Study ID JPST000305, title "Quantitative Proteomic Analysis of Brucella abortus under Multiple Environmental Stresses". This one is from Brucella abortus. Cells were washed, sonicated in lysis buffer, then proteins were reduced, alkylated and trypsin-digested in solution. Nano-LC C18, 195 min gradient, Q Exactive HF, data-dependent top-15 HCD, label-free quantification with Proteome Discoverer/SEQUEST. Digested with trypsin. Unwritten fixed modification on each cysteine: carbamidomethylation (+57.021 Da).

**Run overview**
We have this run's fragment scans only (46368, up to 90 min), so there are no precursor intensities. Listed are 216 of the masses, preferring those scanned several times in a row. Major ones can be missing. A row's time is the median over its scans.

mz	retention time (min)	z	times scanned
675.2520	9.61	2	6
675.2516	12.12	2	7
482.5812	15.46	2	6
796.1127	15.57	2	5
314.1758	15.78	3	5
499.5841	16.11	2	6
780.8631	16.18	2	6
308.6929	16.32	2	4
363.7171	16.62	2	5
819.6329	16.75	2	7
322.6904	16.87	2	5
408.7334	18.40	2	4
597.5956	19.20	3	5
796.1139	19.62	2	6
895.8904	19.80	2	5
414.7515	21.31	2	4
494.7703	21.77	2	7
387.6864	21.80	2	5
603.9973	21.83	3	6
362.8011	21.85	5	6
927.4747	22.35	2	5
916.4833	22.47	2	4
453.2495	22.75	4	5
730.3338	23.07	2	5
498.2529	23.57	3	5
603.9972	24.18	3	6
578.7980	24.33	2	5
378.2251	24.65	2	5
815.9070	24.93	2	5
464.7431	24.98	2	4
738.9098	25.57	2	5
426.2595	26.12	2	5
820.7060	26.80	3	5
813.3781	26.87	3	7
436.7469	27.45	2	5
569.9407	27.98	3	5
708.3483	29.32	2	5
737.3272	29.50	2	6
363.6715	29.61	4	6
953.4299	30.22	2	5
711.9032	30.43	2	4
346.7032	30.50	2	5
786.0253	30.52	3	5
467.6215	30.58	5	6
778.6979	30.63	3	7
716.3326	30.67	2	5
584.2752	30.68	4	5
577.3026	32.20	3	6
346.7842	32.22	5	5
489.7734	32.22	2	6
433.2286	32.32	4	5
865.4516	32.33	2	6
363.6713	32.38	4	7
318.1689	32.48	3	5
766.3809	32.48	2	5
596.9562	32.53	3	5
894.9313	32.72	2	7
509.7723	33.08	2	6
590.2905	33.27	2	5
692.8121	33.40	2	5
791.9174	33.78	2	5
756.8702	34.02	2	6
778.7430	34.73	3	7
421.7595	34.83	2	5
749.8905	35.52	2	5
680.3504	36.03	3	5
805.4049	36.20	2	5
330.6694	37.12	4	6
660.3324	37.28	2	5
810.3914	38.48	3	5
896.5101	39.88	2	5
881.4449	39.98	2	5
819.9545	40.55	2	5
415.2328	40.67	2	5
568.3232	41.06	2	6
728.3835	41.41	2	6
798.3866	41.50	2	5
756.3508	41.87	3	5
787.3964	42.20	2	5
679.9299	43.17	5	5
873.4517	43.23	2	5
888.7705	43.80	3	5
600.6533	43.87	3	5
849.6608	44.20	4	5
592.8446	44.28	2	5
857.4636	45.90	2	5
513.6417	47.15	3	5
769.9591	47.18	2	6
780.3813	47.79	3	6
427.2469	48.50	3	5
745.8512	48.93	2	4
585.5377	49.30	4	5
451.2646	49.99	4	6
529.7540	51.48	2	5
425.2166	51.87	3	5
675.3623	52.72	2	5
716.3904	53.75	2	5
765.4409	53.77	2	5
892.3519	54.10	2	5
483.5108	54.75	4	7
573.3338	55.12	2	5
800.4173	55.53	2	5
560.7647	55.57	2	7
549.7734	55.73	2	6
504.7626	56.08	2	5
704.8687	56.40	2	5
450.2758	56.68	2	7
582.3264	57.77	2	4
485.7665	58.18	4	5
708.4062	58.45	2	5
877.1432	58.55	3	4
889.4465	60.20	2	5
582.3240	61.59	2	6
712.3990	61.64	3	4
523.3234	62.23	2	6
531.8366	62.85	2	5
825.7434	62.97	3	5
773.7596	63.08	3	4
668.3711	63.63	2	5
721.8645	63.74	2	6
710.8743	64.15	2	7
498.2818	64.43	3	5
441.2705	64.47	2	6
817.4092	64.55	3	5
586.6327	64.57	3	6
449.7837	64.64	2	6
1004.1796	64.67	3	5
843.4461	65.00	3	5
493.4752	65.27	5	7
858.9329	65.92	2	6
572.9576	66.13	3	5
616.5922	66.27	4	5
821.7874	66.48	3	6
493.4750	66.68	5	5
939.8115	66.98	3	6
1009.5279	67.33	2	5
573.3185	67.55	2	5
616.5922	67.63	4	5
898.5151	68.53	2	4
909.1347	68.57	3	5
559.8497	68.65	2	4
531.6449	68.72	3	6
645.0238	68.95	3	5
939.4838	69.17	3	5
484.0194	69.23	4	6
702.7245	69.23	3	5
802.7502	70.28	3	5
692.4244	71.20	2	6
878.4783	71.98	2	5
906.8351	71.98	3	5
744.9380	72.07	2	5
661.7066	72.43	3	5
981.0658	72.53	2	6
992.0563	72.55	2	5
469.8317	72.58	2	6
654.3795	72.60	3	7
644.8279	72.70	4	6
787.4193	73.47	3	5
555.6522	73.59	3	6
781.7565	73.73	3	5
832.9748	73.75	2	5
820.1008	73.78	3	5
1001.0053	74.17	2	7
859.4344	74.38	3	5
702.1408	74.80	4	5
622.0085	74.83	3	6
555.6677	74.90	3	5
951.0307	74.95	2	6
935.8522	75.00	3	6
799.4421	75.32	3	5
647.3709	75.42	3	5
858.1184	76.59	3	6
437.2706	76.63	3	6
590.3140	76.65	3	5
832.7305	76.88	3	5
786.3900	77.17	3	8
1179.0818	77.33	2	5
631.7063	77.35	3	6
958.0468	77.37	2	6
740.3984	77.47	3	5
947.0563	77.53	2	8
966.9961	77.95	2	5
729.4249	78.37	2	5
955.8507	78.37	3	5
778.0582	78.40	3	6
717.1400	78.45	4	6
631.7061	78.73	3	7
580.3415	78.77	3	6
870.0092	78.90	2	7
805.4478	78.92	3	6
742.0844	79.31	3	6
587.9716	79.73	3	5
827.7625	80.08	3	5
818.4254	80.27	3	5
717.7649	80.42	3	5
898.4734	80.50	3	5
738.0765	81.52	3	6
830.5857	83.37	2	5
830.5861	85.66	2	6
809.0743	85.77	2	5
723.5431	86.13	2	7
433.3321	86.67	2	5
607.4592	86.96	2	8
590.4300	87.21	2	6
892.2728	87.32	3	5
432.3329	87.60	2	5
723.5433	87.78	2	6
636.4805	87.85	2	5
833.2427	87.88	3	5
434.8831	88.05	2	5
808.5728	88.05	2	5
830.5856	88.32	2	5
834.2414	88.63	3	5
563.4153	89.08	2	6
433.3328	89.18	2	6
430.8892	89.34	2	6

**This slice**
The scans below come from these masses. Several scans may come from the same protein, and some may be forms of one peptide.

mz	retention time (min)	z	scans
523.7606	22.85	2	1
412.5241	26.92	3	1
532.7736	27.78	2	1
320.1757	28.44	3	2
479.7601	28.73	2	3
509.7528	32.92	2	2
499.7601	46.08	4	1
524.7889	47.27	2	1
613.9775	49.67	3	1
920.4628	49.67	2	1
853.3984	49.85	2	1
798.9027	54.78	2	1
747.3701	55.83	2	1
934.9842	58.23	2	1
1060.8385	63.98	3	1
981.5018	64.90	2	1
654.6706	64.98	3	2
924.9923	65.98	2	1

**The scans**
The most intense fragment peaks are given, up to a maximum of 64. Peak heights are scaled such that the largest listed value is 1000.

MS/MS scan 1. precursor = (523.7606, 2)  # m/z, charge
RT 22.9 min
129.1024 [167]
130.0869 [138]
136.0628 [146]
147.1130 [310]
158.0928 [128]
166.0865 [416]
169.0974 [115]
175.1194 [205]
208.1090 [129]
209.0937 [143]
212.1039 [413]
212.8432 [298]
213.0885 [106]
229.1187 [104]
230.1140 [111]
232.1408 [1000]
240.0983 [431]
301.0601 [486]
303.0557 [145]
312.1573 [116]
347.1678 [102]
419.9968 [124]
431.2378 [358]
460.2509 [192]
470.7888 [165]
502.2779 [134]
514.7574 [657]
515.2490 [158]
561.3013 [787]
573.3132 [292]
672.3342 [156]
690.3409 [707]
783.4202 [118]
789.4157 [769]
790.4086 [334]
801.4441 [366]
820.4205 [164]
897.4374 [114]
Identified fragments:
y1+ +R 175.1194
y2+ +G 232.1408
y3+ +D 347.1678
y4+ +L 460.2509
y5+ +T 561.3013
y6+ +E 690.3409
y7+ +V 789.4157
y1-NH3+ 158.0928
y6-H2O+ 672.3342
b2-H2O+ 240.0983
a2+ 230.1140
precursor-H2O++ 514.7574
precursor-NH3++ 515.2490
internal EV 229.1187
Best hit: QEVETLDGR, confident, 99%

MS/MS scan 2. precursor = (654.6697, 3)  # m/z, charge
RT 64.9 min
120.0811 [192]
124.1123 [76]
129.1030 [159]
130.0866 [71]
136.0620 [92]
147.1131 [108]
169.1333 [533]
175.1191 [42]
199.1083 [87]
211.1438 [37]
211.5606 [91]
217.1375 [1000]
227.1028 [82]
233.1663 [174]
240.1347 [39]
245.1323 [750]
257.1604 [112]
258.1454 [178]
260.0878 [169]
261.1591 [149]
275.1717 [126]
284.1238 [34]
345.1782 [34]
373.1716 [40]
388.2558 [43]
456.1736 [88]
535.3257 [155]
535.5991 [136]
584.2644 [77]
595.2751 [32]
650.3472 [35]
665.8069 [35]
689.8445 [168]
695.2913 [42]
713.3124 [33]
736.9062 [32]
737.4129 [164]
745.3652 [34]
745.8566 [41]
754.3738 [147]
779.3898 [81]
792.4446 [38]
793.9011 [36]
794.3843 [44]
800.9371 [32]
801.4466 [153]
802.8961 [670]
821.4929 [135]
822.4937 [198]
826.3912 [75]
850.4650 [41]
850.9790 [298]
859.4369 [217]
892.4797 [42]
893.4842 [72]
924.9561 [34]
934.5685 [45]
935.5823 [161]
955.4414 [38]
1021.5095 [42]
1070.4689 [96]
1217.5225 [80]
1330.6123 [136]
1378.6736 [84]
Identified fragments:
y1+ +K 147.1131
y2+ +Q 275.1717
y3+ +L 388.2558
y4+ +F 535.3257
y5+ +D 650.3472
y6+ +E 779.3898
y7+ +L 892.4797
y8+ +E 1021.5095
y12+ 1378.6736
y12++ 689.8445
y13++ +E 754.3738
y14++ +P 802.8961
y14+++ 535.5991
y15++ +L 859.4369
y16++ +M 924.9561
b2+ +IM 245.1323
y1-H2O+ 129.1030
y1-NH3+ 130.0866
y2-H2O+ 257.1604
y2-NH3+ 258.1454
y13-H2O++ 745.3652
y13-NH3++ 745.8566
y14-NH3++ 794.3843
a2+ 217.1375
internal PE-CO 199.1083
internal LP 211.1438
internal PE 227.1028
internal FL-CO 233.1663
internal FL 261.1591
internal PEG 284.1238
internal DKE 373.1716
internal PEGGD 456.1736
internal PEGGDK 584.2644
F immonium 120.0811
Best hit: IMLPEGGDKELEDFLQK, confident, 99%

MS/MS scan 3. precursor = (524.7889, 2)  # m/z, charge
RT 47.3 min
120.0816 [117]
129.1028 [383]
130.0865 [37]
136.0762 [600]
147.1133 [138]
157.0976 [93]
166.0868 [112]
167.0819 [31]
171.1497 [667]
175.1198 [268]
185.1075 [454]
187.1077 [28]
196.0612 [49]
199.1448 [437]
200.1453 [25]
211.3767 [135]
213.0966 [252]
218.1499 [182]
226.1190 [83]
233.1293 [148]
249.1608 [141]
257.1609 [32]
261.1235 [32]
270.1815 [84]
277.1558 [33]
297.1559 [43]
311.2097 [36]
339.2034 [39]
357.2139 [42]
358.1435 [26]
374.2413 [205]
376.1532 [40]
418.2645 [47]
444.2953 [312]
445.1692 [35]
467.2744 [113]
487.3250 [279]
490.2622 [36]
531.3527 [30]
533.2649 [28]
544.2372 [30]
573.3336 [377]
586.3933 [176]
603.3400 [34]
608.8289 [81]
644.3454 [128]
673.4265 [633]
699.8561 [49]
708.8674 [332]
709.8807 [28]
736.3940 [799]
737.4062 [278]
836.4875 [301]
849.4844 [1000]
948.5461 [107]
Identified fragments:
y1+ +K 147.1133
y2+ +A 218.1499
y4+ +GV 374.2413
y5+ +L 487.3250
y6+ +V 586.3933
y7+ +S 673.4265
y8+ +Y 836.4875
y9++ +P 467.2744
b3+ +DPY 376.1532
y1-H2O+ 129.1028
y1-NH3+ 130.0865
y4-NH3+ 357.2139
b3-H2O+ 358.1435
b4-H2O+ 445.1692
b5-H2O+ 544.2372
internal VLG 270.1815
Y immonium 136.0762
Best hit: DPYSVLGVAK, confident, 99%

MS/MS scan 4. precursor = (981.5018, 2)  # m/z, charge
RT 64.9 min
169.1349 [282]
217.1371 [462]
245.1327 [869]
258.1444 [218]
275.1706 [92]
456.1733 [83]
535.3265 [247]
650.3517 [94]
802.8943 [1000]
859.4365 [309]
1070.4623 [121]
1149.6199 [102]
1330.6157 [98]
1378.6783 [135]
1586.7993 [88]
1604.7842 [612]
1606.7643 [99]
The same neutral mass as scan 2, at another charge and at about the same time. Recurring here: scan 2's b2+, y2+, y4+, y5+, y12+, y14++ and y15++.
Identified fragments:
y2+ +QK 275.1706
y4+ +FL 535.3265
y5+ +D 650.3517
y9+ 1149.6199
y12+ +GGD 1378.6783
y14+ +PE 1604.7842
y14++ 802.8943
y15++ +L 859.4365
b2+ +IM 245.1327
y2-NH3+ 258.1444
a2+ 217.1371
internal PEGGD 456.1733
Best hit: IMLPEGGDKELEDFLQK, fairly confident, 90%

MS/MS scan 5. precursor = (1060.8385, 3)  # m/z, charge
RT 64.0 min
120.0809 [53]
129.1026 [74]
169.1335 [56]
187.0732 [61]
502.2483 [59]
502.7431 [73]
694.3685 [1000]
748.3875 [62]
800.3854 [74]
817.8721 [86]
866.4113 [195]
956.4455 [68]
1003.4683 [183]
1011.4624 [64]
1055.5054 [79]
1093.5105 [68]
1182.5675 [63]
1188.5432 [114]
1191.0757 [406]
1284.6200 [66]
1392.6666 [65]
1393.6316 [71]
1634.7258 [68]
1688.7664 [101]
Identified fragments:
y6+ 694.3685
y8+ +GD 866.4113
y9+ +H 1003.4683
y9++ 502.2483
y12+ +GGA 1188.5432
y14+ +GF 1392.6666
y17+ +GGQ 1634.7258
y17++ 817.8721
y24++ 1191.0757
b2+ +GE 187.0732
b8+ 800.3854
y18-NH3+ 1688.7664
y24-NH3++ 1182.5675
F immonium 120.0809
Best hit: GEIDAEGKPVFQGFAGGQGFGGAHGDPFAGFR, fairly confident, 90%

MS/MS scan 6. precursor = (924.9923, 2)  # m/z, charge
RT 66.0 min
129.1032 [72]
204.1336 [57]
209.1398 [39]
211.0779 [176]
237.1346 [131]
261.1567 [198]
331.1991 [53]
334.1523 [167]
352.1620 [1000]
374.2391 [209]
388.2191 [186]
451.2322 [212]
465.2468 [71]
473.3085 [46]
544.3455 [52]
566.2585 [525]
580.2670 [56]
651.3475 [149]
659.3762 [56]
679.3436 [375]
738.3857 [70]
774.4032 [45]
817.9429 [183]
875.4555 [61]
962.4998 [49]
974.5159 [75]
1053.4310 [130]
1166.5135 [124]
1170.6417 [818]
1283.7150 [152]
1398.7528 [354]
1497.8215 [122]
Identified fragments:
y2+ +GK 204.1336
y3+ +G 261.1567
y4+ +L 374.2391
y5+ +V 473.3085
y6+ +A 544.3455
y7+ +D 659.3762
y8+ +D 774.4032
y10+ +SI 974.5159
y12+ +PV 1170.6417
y13+ +L 1283.7150
y14+ +D 1398.7528
y15+ +V 1497.8215
y16++ +H 817.9429
b3+ +DVH 352.1620
b4+ +V 451.2322
b5+ +D 566.2585
b6+ +L 679.3436
b8+ +PV 875.4555
b9+ +S 962.4998
b14++ 738.3857
y1-H2O+ 129.1032
b3-H2O+ 334.1523
a6+ 651.3475
internal VH-CO 209.1398
internal VH 237.1346
internal HVDL 465.2468
Best hit: DVHVDLPVSIDDAVLGGK, confident, 99%

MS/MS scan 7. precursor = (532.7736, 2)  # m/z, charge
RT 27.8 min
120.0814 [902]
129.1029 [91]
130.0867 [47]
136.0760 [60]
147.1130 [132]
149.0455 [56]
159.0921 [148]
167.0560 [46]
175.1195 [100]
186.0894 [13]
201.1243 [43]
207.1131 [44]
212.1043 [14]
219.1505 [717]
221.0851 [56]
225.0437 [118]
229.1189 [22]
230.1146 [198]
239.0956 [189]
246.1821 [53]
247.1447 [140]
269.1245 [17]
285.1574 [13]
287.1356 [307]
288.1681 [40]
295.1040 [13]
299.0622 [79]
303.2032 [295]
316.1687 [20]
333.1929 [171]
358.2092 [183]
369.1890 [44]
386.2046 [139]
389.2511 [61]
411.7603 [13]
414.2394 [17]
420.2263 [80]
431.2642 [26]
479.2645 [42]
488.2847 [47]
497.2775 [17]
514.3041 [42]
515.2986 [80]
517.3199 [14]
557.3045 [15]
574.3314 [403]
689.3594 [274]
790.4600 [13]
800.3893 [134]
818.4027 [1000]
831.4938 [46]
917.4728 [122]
Identified fragments:
y1+ +R 175.1195
y3+ +TI 389.2511
y5+ +GQ 574.3314
y6+ +D 689.3594
y7+ +E 818.4027
y8+ +V 917.4728
b2+ +FV 247.1447
y5-NH3+ 557.3045
y7-H2O+ 800.3893
a2+ 219.1505
internal GQ 186.0894
internal VE-CO 201.1243
internal QT-H2O 212.1043
internal VE 229.1189
internal QT 230.1146
internal GQT-H2O 269.1245
internal GQT 287.1356
F immonium 120.0814
Best hit: FVEDGQTIR, confident, 99%

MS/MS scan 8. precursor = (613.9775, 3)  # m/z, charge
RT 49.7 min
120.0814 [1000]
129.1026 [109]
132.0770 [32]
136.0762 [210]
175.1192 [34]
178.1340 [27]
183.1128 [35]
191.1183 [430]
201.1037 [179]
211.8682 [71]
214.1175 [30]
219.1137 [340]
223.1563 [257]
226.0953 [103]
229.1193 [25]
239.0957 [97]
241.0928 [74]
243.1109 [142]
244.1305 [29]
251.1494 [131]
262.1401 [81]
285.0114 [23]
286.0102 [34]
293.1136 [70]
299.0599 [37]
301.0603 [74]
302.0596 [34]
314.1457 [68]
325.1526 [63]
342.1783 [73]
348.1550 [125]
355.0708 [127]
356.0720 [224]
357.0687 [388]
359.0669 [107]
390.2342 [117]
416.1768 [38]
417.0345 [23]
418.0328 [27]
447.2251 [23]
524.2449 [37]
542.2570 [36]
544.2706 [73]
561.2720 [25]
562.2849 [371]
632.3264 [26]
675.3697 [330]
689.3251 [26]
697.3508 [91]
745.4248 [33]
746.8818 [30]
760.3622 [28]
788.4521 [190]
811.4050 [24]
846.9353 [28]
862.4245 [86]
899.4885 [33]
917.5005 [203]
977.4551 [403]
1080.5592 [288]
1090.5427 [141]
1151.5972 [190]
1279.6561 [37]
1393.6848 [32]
Identified fragments:
y2+ +DK 262.1401
y3+ +K 390.2342
y5+ +GD 562.2849
y6+ +I 675.3697
y7+ +I 788.4521
y8+ +E 917.5005
y9+ +Y 1080.5592
y10+ +A 1151.5972
y11+ +Q 1279.6561
y12+ +N 1393.6848
y12++ 697.3508
y13++ +V 746.8818
y14++ +E 811.4050
y15++ +A 846.9353
b2+ +FA 219.1137
b3+ +E 348.1550
b4+ +V 447.2251
b5+ +N 561.2720
b6+ +Q 689.3251
b7+ +A 760.3622
y1-H2O+ 129.1026
y2-H2O+ 244.1305
y5-H2O+ 544.2706
y8-H2O+ 899.4885
b2-H2O+ 201.1037
a2+ 191.1183
internal VN 214.1175
internal EV 229.1193
internal NQ 243.1109
internal YE 293.1136
internal NQA 314.1457
internal VNQ 342.1783
internal GDKD 416.1768
F immonium 120.0814
Y immonium 136.0762
Best hit: FAEVNQAYEIIGDKDK, confident, 99%

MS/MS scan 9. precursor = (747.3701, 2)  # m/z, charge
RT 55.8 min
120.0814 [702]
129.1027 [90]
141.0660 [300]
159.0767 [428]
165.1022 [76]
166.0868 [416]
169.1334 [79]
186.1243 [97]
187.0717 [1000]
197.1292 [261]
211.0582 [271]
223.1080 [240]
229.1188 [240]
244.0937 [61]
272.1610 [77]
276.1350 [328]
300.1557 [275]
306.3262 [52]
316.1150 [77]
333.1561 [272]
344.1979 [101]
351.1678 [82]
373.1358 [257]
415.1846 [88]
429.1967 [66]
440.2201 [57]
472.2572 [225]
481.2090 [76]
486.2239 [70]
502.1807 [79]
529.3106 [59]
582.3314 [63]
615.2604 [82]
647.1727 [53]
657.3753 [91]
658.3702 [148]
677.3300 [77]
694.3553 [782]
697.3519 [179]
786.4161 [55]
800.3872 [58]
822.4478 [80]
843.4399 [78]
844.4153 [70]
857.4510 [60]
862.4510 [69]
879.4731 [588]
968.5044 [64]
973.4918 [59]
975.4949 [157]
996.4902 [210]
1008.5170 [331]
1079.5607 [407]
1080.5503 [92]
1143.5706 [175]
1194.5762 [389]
Identified fragments:
y1+ +F 166.0868
y2+ +G 223.1080
y3+ +Q 351.1678
y6+ +PVF 694.3553
y7+ +K 822.4478
y8+ +G 879.4731
y9+ +E 1008.5170
y10+ +A 1079.5607
y11+ +D 1194.5762
b2+ +GE 187.0717
b3+ +I 300.1557
b4+ +D 415.1846
b5+ +A 486.2239
b6+ +E 615.2604
b8+ +GK 800.3872
b10+ +PV 996.4902
b11+ +F 1143.5706
y3-H2O+ 333.1561
y4-NH3+ 481.2090
y6-NH3+ 677.3300
y8-NH3+ 862.4510
b9-H2O++ 440.2201
a2+ 159.0767
a3+ 272.1610
a10+ 968.5044
internal PV-CO 169.1334
internal GK 186.1243
internal PV 197.1292
internal ID 229.1188
internal FQ 276.1350
internal DAE 316.1150
internal PVF 344.1979
internal DAEG 373.1358
internal EIDA 429.1967
internal PVFQ 472.2572
F immonium 120.0814
Best hit: GEIDAEGKPVFQGF, confident, 99%

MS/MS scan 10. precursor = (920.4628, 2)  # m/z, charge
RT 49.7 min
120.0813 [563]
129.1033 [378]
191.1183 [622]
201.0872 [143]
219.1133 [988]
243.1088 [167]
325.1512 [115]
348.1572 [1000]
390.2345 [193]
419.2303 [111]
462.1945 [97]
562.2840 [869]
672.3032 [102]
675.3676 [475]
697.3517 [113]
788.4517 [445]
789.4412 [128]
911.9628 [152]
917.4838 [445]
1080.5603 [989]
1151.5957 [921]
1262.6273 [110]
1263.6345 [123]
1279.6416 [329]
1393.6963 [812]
Same neutral mass as scan 8, at another charge and at about the same time. Recurring here: that scan's y3+, y5+, y6+, y7+, y9+, y10+, y12+ and y12++.
Identified fragments:
y3+ +KDK 390.2345
y5+ +GD 562.2840
y6+ +I 675.3676
y7+ +I 788.4517
y9+ +YE 1080.5603
y10+ +A 1151.5957
y12+ +NQ 1393.6963
y12++ 697.3517
b2+ +FA 219.1133
b3+ +E 348.1572
y1-H2O+ 129.1033
y11-NH3+ 1262.6273
b6-NH3+ 672.3032
a2+ 191.1183
internal AE 201.0872
internal NQ 243.1088
F immonium 120.0813
y11-NH3+ 13C 1263.6345
Best hit: FAEVNQAYEIIGDKDK, confident, 99%

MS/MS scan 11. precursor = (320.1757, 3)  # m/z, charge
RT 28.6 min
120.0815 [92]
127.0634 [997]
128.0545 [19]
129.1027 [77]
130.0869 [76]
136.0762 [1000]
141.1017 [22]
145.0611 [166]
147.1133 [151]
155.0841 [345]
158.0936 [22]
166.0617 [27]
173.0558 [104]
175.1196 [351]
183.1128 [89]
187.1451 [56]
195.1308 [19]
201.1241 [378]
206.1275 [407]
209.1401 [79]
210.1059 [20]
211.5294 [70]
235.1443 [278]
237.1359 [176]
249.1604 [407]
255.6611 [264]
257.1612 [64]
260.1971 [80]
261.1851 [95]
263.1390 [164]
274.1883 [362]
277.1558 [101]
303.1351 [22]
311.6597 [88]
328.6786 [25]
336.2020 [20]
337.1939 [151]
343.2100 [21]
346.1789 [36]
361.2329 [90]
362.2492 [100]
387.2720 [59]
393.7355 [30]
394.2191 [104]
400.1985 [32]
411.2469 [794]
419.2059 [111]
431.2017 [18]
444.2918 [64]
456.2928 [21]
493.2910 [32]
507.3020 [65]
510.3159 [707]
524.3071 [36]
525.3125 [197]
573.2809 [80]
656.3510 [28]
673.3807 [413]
Identified fragments:
y1+ +R 175.1196
y2+ +V 274.1883
y3+ +H 411.2469
y3++ 206.1275
y4+ +V 510.3159
y4++ 255.6611
y5+ +Y 673.3807
y5++ 337.1939
y6++ +L 393.7355
b2+ +GD 173.0558
y1-NH3+ 158.0936
y2-NH3+ 257.1612
y3-NH3+ 394.2191
y4-NH3+ 493.2910
y5-NH3+ 656.3510
y5-NH3++ 328.6786
a2+ 145.0611
internal VH-CO 209.1401
internal YV-CO 235.1443
internal VH 237.1359
internal LY-CO 249.1604
internal YV 263.1390
internal LY 277.1558
internal VHV 336.2020
internal YVH 400.1985
Y immonium 136.0762
Best hit: GDLYVHVR, confident, 99%
Probably co-isolated: FRDPGLVR (3+), giving y3+ 387.2720, b3+ 419.2059, y4+ 444.2918, b5+ 573.2809

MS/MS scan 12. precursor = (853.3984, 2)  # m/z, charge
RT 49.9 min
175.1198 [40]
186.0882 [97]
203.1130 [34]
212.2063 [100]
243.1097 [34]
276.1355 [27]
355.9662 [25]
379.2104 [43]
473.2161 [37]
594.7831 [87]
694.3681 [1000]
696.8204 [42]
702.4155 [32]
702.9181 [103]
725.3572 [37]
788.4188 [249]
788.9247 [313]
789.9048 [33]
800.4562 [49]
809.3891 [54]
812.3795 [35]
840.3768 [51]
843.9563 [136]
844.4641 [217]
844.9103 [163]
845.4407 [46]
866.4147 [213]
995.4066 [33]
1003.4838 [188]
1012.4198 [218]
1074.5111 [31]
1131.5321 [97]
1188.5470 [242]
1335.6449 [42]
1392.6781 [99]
Relative to scan 5, the neutral mass is about 1474.71 Da lighter. Shared peaks include scan 5's y6+, y8+, y9+ and y12+.
Identified fragments:
y1+ +R 175.1198
y3+ +GF 379.2104
y6+ +PFA 694.3681
y7+ +D 809.3891
y8+ +G 866.4147
y9+ +H 1003.4838
y10+ +A 1074.5111
y11+ +G 1131.5321
y12+ +G 1188.5470
y12++ 594.7831
y13+ +F 1335.6449
y14++ +G 696.8204
b3+ +AGG 186.0882
b10+ 840.3768
b12+ +GD 1012.4198
b12-NH3+ 995.4066
a10+ 812.3795
internal GGQ 243.1097
internal FAG 276.1355
Best hit: AGGQGFGGAHGDPFAGFR, confident, 99%

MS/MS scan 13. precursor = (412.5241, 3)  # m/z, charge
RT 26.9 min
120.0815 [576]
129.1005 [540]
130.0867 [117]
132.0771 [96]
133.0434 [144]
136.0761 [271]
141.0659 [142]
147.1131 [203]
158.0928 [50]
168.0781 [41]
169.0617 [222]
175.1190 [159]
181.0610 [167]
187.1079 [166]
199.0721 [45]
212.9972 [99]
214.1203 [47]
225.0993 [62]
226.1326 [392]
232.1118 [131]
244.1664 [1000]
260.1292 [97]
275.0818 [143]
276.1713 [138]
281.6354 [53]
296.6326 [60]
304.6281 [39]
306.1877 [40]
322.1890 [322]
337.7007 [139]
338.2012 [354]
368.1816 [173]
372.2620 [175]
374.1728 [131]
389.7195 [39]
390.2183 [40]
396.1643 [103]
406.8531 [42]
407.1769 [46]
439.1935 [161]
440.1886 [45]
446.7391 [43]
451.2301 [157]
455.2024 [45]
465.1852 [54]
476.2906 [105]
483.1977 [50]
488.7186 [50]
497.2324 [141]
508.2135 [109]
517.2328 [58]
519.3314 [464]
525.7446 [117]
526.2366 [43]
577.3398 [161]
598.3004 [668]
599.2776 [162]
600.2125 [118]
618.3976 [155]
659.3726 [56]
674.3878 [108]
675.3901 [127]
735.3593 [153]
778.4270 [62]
Identified fragments:
y1+ +R 175.1190
y2+ +F 322.1890
y3+ +E 451.2301
y4+ +F 598.3004
y5+ +H 735.3593
y5++ 368.1816
y8++ +GNS 497.2324
y9++ +G 525.7446
y8-NH3++ 488.7186
y9-NH3++ 517.2328
b2-H2O+ 168.0781
b2-NH3+ 169.0617
b3-H2O+ 225.0993
b5-H2O+ 396.1643
b6-H2O+ 483.1977
a2+ 158.0928
precursor-NH3+++ 406.8531
F immonium 120.0815
Best hit: QGGGNSHFEFR, confident, 99%

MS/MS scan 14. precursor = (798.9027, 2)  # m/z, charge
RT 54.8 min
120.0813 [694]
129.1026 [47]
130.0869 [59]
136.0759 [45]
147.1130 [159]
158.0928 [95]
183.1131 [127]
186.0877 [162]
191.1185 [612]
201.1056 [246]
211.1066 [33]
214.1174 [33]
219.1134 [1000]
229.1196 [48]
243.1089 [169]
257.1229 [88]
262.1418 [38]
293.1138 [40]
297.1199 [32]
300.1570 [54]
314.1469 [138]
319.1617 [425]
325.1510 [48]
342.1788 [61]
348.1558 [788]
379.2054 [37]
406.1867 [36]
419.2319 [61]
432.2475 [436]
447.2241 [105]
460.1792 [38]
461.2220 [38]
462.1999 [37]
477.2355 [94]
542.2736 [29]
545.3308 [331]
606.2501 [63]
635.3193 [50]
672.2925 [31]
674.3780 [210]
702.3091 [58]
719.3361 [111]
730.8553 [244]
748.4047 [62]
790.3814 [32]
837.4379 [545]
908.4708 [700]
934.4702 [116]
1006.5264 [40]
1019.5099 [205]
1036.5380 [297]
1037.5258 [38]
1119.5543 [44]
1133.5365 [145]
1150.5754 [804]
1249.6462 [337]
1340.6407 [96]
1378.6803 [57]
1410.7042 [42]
Compared with scan 8, this peptide measures about 243.12 Da lighter. Recurring here: that scan's b2+, b3+, b4+ and y2+. Shifted by that mass: that scan's y3+ to 147.1130 (y1+ here), y5+ to 319.1617 (y3+ here), y6+ to 432.2475 (y4+ here), y7+ to 545.3308 (y5+ here), y8+ to 674.3780 (y6+ here).
Identified fragments:
y1+ +K 147.1130
y2+ +D 262.1418
y3+ +G 319.1617
y4+ +I 432.2475
y5+ +I 545.3308
y6+ +E 674.3780
y7+ +Y 837.4379
y8+ +A 908.4708
y9+ +Q 1036.5380
y10+ +N 1150.5754
y11+ +V 1249.6462
y12+ +E 1378.6803
b2+ +FA 219.1134
b3+ +E 348.1558
b4+ +V 447.2241
y1-H2O+ 129.1026
y1-NH3+ 130.0869
y9-NH3+ 1019.5099
b2-H2O+ 201.1056
a2+ 191.1185
a4+ 419.2319
precursor-NH3++ 790.3814
internal EV-H2O 211.1066
internal VN 214.1174
internal EV 229.1196
internal NQ 243.1089
internal YE 293.1138
internal AEV 300.1570
internal NQA 314.1469
internal VNQ 342.1788
internal AYEI 477.2355
F immonium 120.0813
Y immonium 136.0759
Best hit: FAEVNQAYEIIGDK, confident, 99%

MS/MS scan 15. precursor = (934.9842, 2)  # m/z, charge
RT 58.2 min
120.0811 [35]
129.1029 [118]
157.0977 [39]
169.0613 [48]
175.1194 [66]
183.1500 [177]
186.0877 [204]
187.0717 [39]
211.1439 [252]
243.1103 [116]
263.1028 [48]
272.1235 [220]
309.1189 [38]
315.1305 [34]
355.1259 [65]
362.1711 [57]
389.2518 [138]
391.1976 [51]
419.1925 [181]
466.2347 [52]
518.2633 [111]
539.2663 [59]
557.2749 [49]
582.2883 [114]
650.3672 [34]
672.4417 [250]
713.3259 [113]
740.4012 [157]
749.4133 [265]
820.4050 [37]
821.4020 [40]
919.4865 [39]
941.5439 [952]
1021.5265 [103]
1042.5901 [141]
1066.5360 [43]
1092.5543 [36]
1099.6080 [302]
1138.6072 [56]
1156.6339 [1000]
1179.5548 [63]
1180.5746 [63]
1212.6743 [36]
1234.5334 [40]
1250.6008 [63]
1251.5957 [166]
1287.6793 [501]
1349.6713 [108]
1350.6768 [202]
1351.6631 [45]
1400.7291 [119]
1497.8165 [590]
Identified fragments:
y1+ +R 175.1194
y3+ +TI 389.2518
y6+ +ALV 672.4417
y9+ +PGD 941.5439
y10+ +T 1042.5901
y11+ +G 1099.6080
y12+ +G 1156.6339
y13+ +M 1287.6793
y15+ +PL 1497.8165
y15++ 749.4133
b2+ +GQ 186.0877
b3+ +G 243.1103
b6+ +EPL 582.2883
b7+ +M 713.3259
y15-H2O++ 740.4012
b2-NH3+ 169.0613
b4-NH3+ 355.1259
internal PL-CO 183.1500
internal GE 187.0717
internal PL 211.1439
internal QGE 315.1305
internal PLMGGT 557.2749
Best hit: GQGEPLMGGTPGDALVTIR, confident, 99%
Probably co-isolated: GVDFVVANTDAQALTMSK (2+), giving b2+ 157.0977, b3+ 272.1235, b4+ 419.1925, y4+ 466.2347, b5+ 518.2633, y12+ 1250.6008, y13+ 1349.6713

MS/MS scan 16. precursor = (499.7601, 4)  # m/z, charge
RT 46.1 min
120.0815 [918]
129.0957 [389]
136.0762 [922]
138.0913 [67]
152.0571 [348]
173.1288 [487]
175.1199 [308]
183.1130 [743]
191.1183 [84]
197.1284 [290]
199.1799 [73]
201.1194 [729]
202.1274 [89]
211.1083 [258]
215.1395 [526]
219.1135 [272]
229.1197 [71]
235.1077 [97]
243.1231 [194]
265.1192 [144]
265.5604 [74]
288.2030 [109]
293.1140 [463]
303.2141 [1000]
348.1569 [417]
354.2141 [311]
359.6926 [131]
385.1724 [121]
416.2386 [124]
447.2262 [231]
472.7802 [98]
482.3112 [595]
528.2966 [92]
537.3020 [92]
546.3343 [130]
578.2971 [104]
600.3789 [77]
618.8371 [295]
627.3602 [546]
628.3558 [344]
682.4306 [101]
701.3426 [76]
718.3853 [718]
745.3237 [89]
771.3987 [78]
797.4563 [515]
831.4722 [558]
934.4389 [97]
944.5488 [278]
Relative to scan 10, this peptide measures about 156.10 Da heavier. The peaks in common include that scan's b2+ and b3+. Shifted by that mass: that scan's y3+ to 546.3343 (y4+ here), y5+ to 718.3853 (y6+ here), y6+ to 831.4722 (y7+ here), y7+ to 944.5488 (y8+ here).
Identified fragments:
y1+ +R 175.1199
y2+ +K 303.2141
y4+ +KD 546.3343
y6+ +GD 718.3853
y6++ 359.6926
y7+ +I 831.4722
y7++ 416.2386
y8+ +I 944.5488
y8++ 472.7802
y9++ +E 537.3020
y10++ +Y 618.8371
b2+ +FA 219.1135
b3+ +E 348.1569
b4+ +V 447.2262
y9-H2O++ 528.2966
a2+ 191.1183
internal EV-H2O 211.1083
internal EV 229.1197
internal AY 235.1077
internal YE-CO 265.1192
internal YE 293.1140
F immonium 120.0815
Y immonium 136.0762
Best hit: FAEVNQAYEIIGDKDKR, confident, 99%

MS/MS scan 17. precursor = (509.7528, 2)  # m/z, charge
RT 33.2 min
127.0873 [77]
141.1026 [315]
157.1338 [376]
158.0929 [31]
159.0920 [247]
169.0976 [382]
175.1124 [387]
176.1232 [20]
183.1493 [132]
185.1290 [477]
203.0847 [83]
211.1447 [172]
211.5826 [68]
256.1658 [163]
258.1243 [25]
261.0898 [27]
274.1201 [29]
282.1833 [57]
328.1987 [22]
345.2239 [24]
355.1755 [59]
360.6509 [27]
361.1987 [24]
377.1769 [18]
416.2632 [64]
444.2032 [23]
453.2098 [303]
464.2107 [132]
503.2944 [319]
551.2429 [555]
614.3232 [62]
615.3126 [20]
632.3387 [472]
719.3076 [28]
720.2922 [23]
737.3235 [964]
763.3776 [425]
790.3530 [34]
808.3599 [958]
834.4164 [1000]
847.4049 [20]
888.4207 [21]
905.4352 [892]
Identified fragments:
y3+ +SDR 377.1769
y4+ +S 464.2107
y5+ +S 551.2429
y6+ +W 737.3235
y7+ +A 808.3599
y8++ +P 453.2098
b2+ +IP 211.1447
b3+ +A 282.1833
y1-NH3+ 158.0929
y6-H2O+ 719.3076
y6-NH3+ 720.2922
y6-NH3++ 360.6509
y7-H2O+ 790.3530
y8-H2O++ 444.2032
a2+ 183.1493
internal PAW 355.1755
W immonium 159.0920
Best hit: IPAWSSSDR, confident, 99%
Probably co-isolated: IAAMESAGIR (2+), giving b2+ 185.1290, b3+ 256.1658, y3+ 345.2239, y4+ 416.2632, y5+ 503.2944, y6+ 632.3387, y7+ 763.3776, y8+ 834.4164

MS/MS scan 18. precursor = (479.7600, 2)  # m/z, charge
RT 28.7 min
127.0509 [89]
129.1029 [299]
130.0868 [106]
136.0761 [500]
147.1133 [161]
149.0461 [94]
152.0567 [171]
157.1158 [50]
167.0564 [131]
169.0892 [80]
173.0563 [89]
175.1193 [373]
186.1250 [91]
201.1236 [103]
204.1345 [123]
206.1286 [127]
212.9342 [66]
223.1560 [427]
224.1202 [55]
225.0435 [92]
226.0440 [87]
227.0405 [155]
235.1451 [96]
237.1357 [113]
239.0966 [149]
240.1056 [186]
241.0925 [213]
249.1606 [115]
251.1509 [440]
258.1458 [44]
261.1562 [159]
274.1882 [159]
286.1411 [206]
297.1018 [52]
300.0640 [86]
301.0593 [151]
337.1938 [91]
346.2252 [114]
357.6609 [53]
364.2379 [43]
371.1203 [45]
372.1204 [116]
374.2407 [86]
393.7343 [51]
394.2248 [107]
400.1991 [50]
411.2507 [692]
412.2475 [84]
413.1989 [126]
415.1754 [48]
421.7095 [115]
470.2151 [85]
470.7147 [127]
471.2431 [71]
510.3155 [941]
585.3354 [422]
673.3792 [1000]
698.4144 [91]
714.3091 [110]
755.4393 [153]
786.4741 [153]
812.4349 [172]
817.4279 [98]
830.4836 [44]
Same neutral mass as scan 11, at another charge and at about the same time. The peaks in common include that scan's b2+, y1+, y2+, y3+, y4+, y5+, y5++ and y6++.
Identified fragments:
y1+ +R 175.1193
y2+ +V 274.1882
y3+ +H 411.2507
y4+ +V 510.3155
y5+ +Y 673.3792
y5++ 337.1938
y6++ +L 393.7343
b2+ +GD 173.0563
b3+ +L 286.1411
y3-NH3+ 394.2248
a3+ 258.1458
precursor-NH3++ 471.2431
internal VH 237.1357
internal YVH 400.1991
Y immonium 136.0761
Best hit: GDLYVHVR, confident, 99%

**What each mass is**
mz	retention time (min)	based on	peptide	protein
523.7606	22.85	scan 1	QEVETLDGR	Chaperone protein DnaJ, hypothetical (Q57EU7)
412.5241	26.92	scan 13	QGGGNSHFEFR	Chaperone protein DnaJ, hypothetical (Q57EU7)
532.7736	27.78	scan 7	FVEDGQTIR	Chaperone protein DnaJ, hypothetical (Q57EU7)
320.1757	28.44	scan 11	GDLYVHVR	Chaperone protein DnaJ, hypothetical (Q57EU7)
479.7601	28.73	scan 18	GDLYVHVR	Chaperone protein DnaJ, hypothetical (Q57EU7)
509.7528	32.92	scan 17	IPAWSSSDR	Chaperone protein DnaJ, hypothetical (Q57EU7)
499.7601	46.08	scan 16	FAEVNQAYEIIGDKDKR	Chaperone protein DnaJ, hypothetical (Q57EU7)
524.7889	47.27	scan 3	DPYSVLGVAK	Chaperone protein DnaJ, hypothetical (Q57EU7)
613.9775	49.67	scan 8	FAEVNQAYEIIGDKDK	Chaperone protein DnaJ, hypothetical (Q57EU7)
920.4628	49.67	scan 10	FAEVNQAYEIIGDKDK	Chaperone protein DnaJ, hypothetical (Q57EU7)
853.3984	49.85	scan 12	AGGQGFGGAHGDPFAGFR	Chaperone protein DnaJ, hypothetical (Q57EU7)
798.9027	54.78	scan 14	FAEVNQAYEIIGDK	Chaperone protein DnaJ, hypothetical (Q57EU7)
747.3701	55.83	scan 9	GEIDAEGKPVFQGF	Chaperone protein DnaJ, hypothetical (Q57EU7)
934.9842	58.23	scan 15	GQGEPLMGGTPGDALVTIR	Chaperone protein DnaJ, hypothetical (Q57EU7)
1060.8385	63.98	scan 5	GEIDAEGKPVFQGFAGGQGFGGAHGDPFAGFR	Chaperone protein DnaJ, hypothetical (Q57EU7)
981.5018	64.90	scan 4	IMLPEGGDKELEDFLQK	Chaperone protein DnaJ, hypothetical (Q57EU7)
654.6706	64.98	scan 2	IMLPEGGDKELEDFLQK	Chaperone protein DnaJ, hypothetical (Q57EU7)
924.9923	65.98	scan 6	DVHVDLPVSIDDAVLGGK	Chaperone protein DnaJ, hypothetical (Q57EU7)

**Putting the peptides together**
- Scans 1, 2, 3, 4, 5, 6, 7, 8, 9, 10, 11, 12, 13, 14, 15, 16, 17 and 18: 15 peptides of Chaperone protein DnaJ, hypothetical (BruAb1_0441, Q57EU7). These scans cover residues 3-12, 45-61, 67-109, 187-195, 198-216, 229-255, 260-268 and 285-309 of its 313 residues.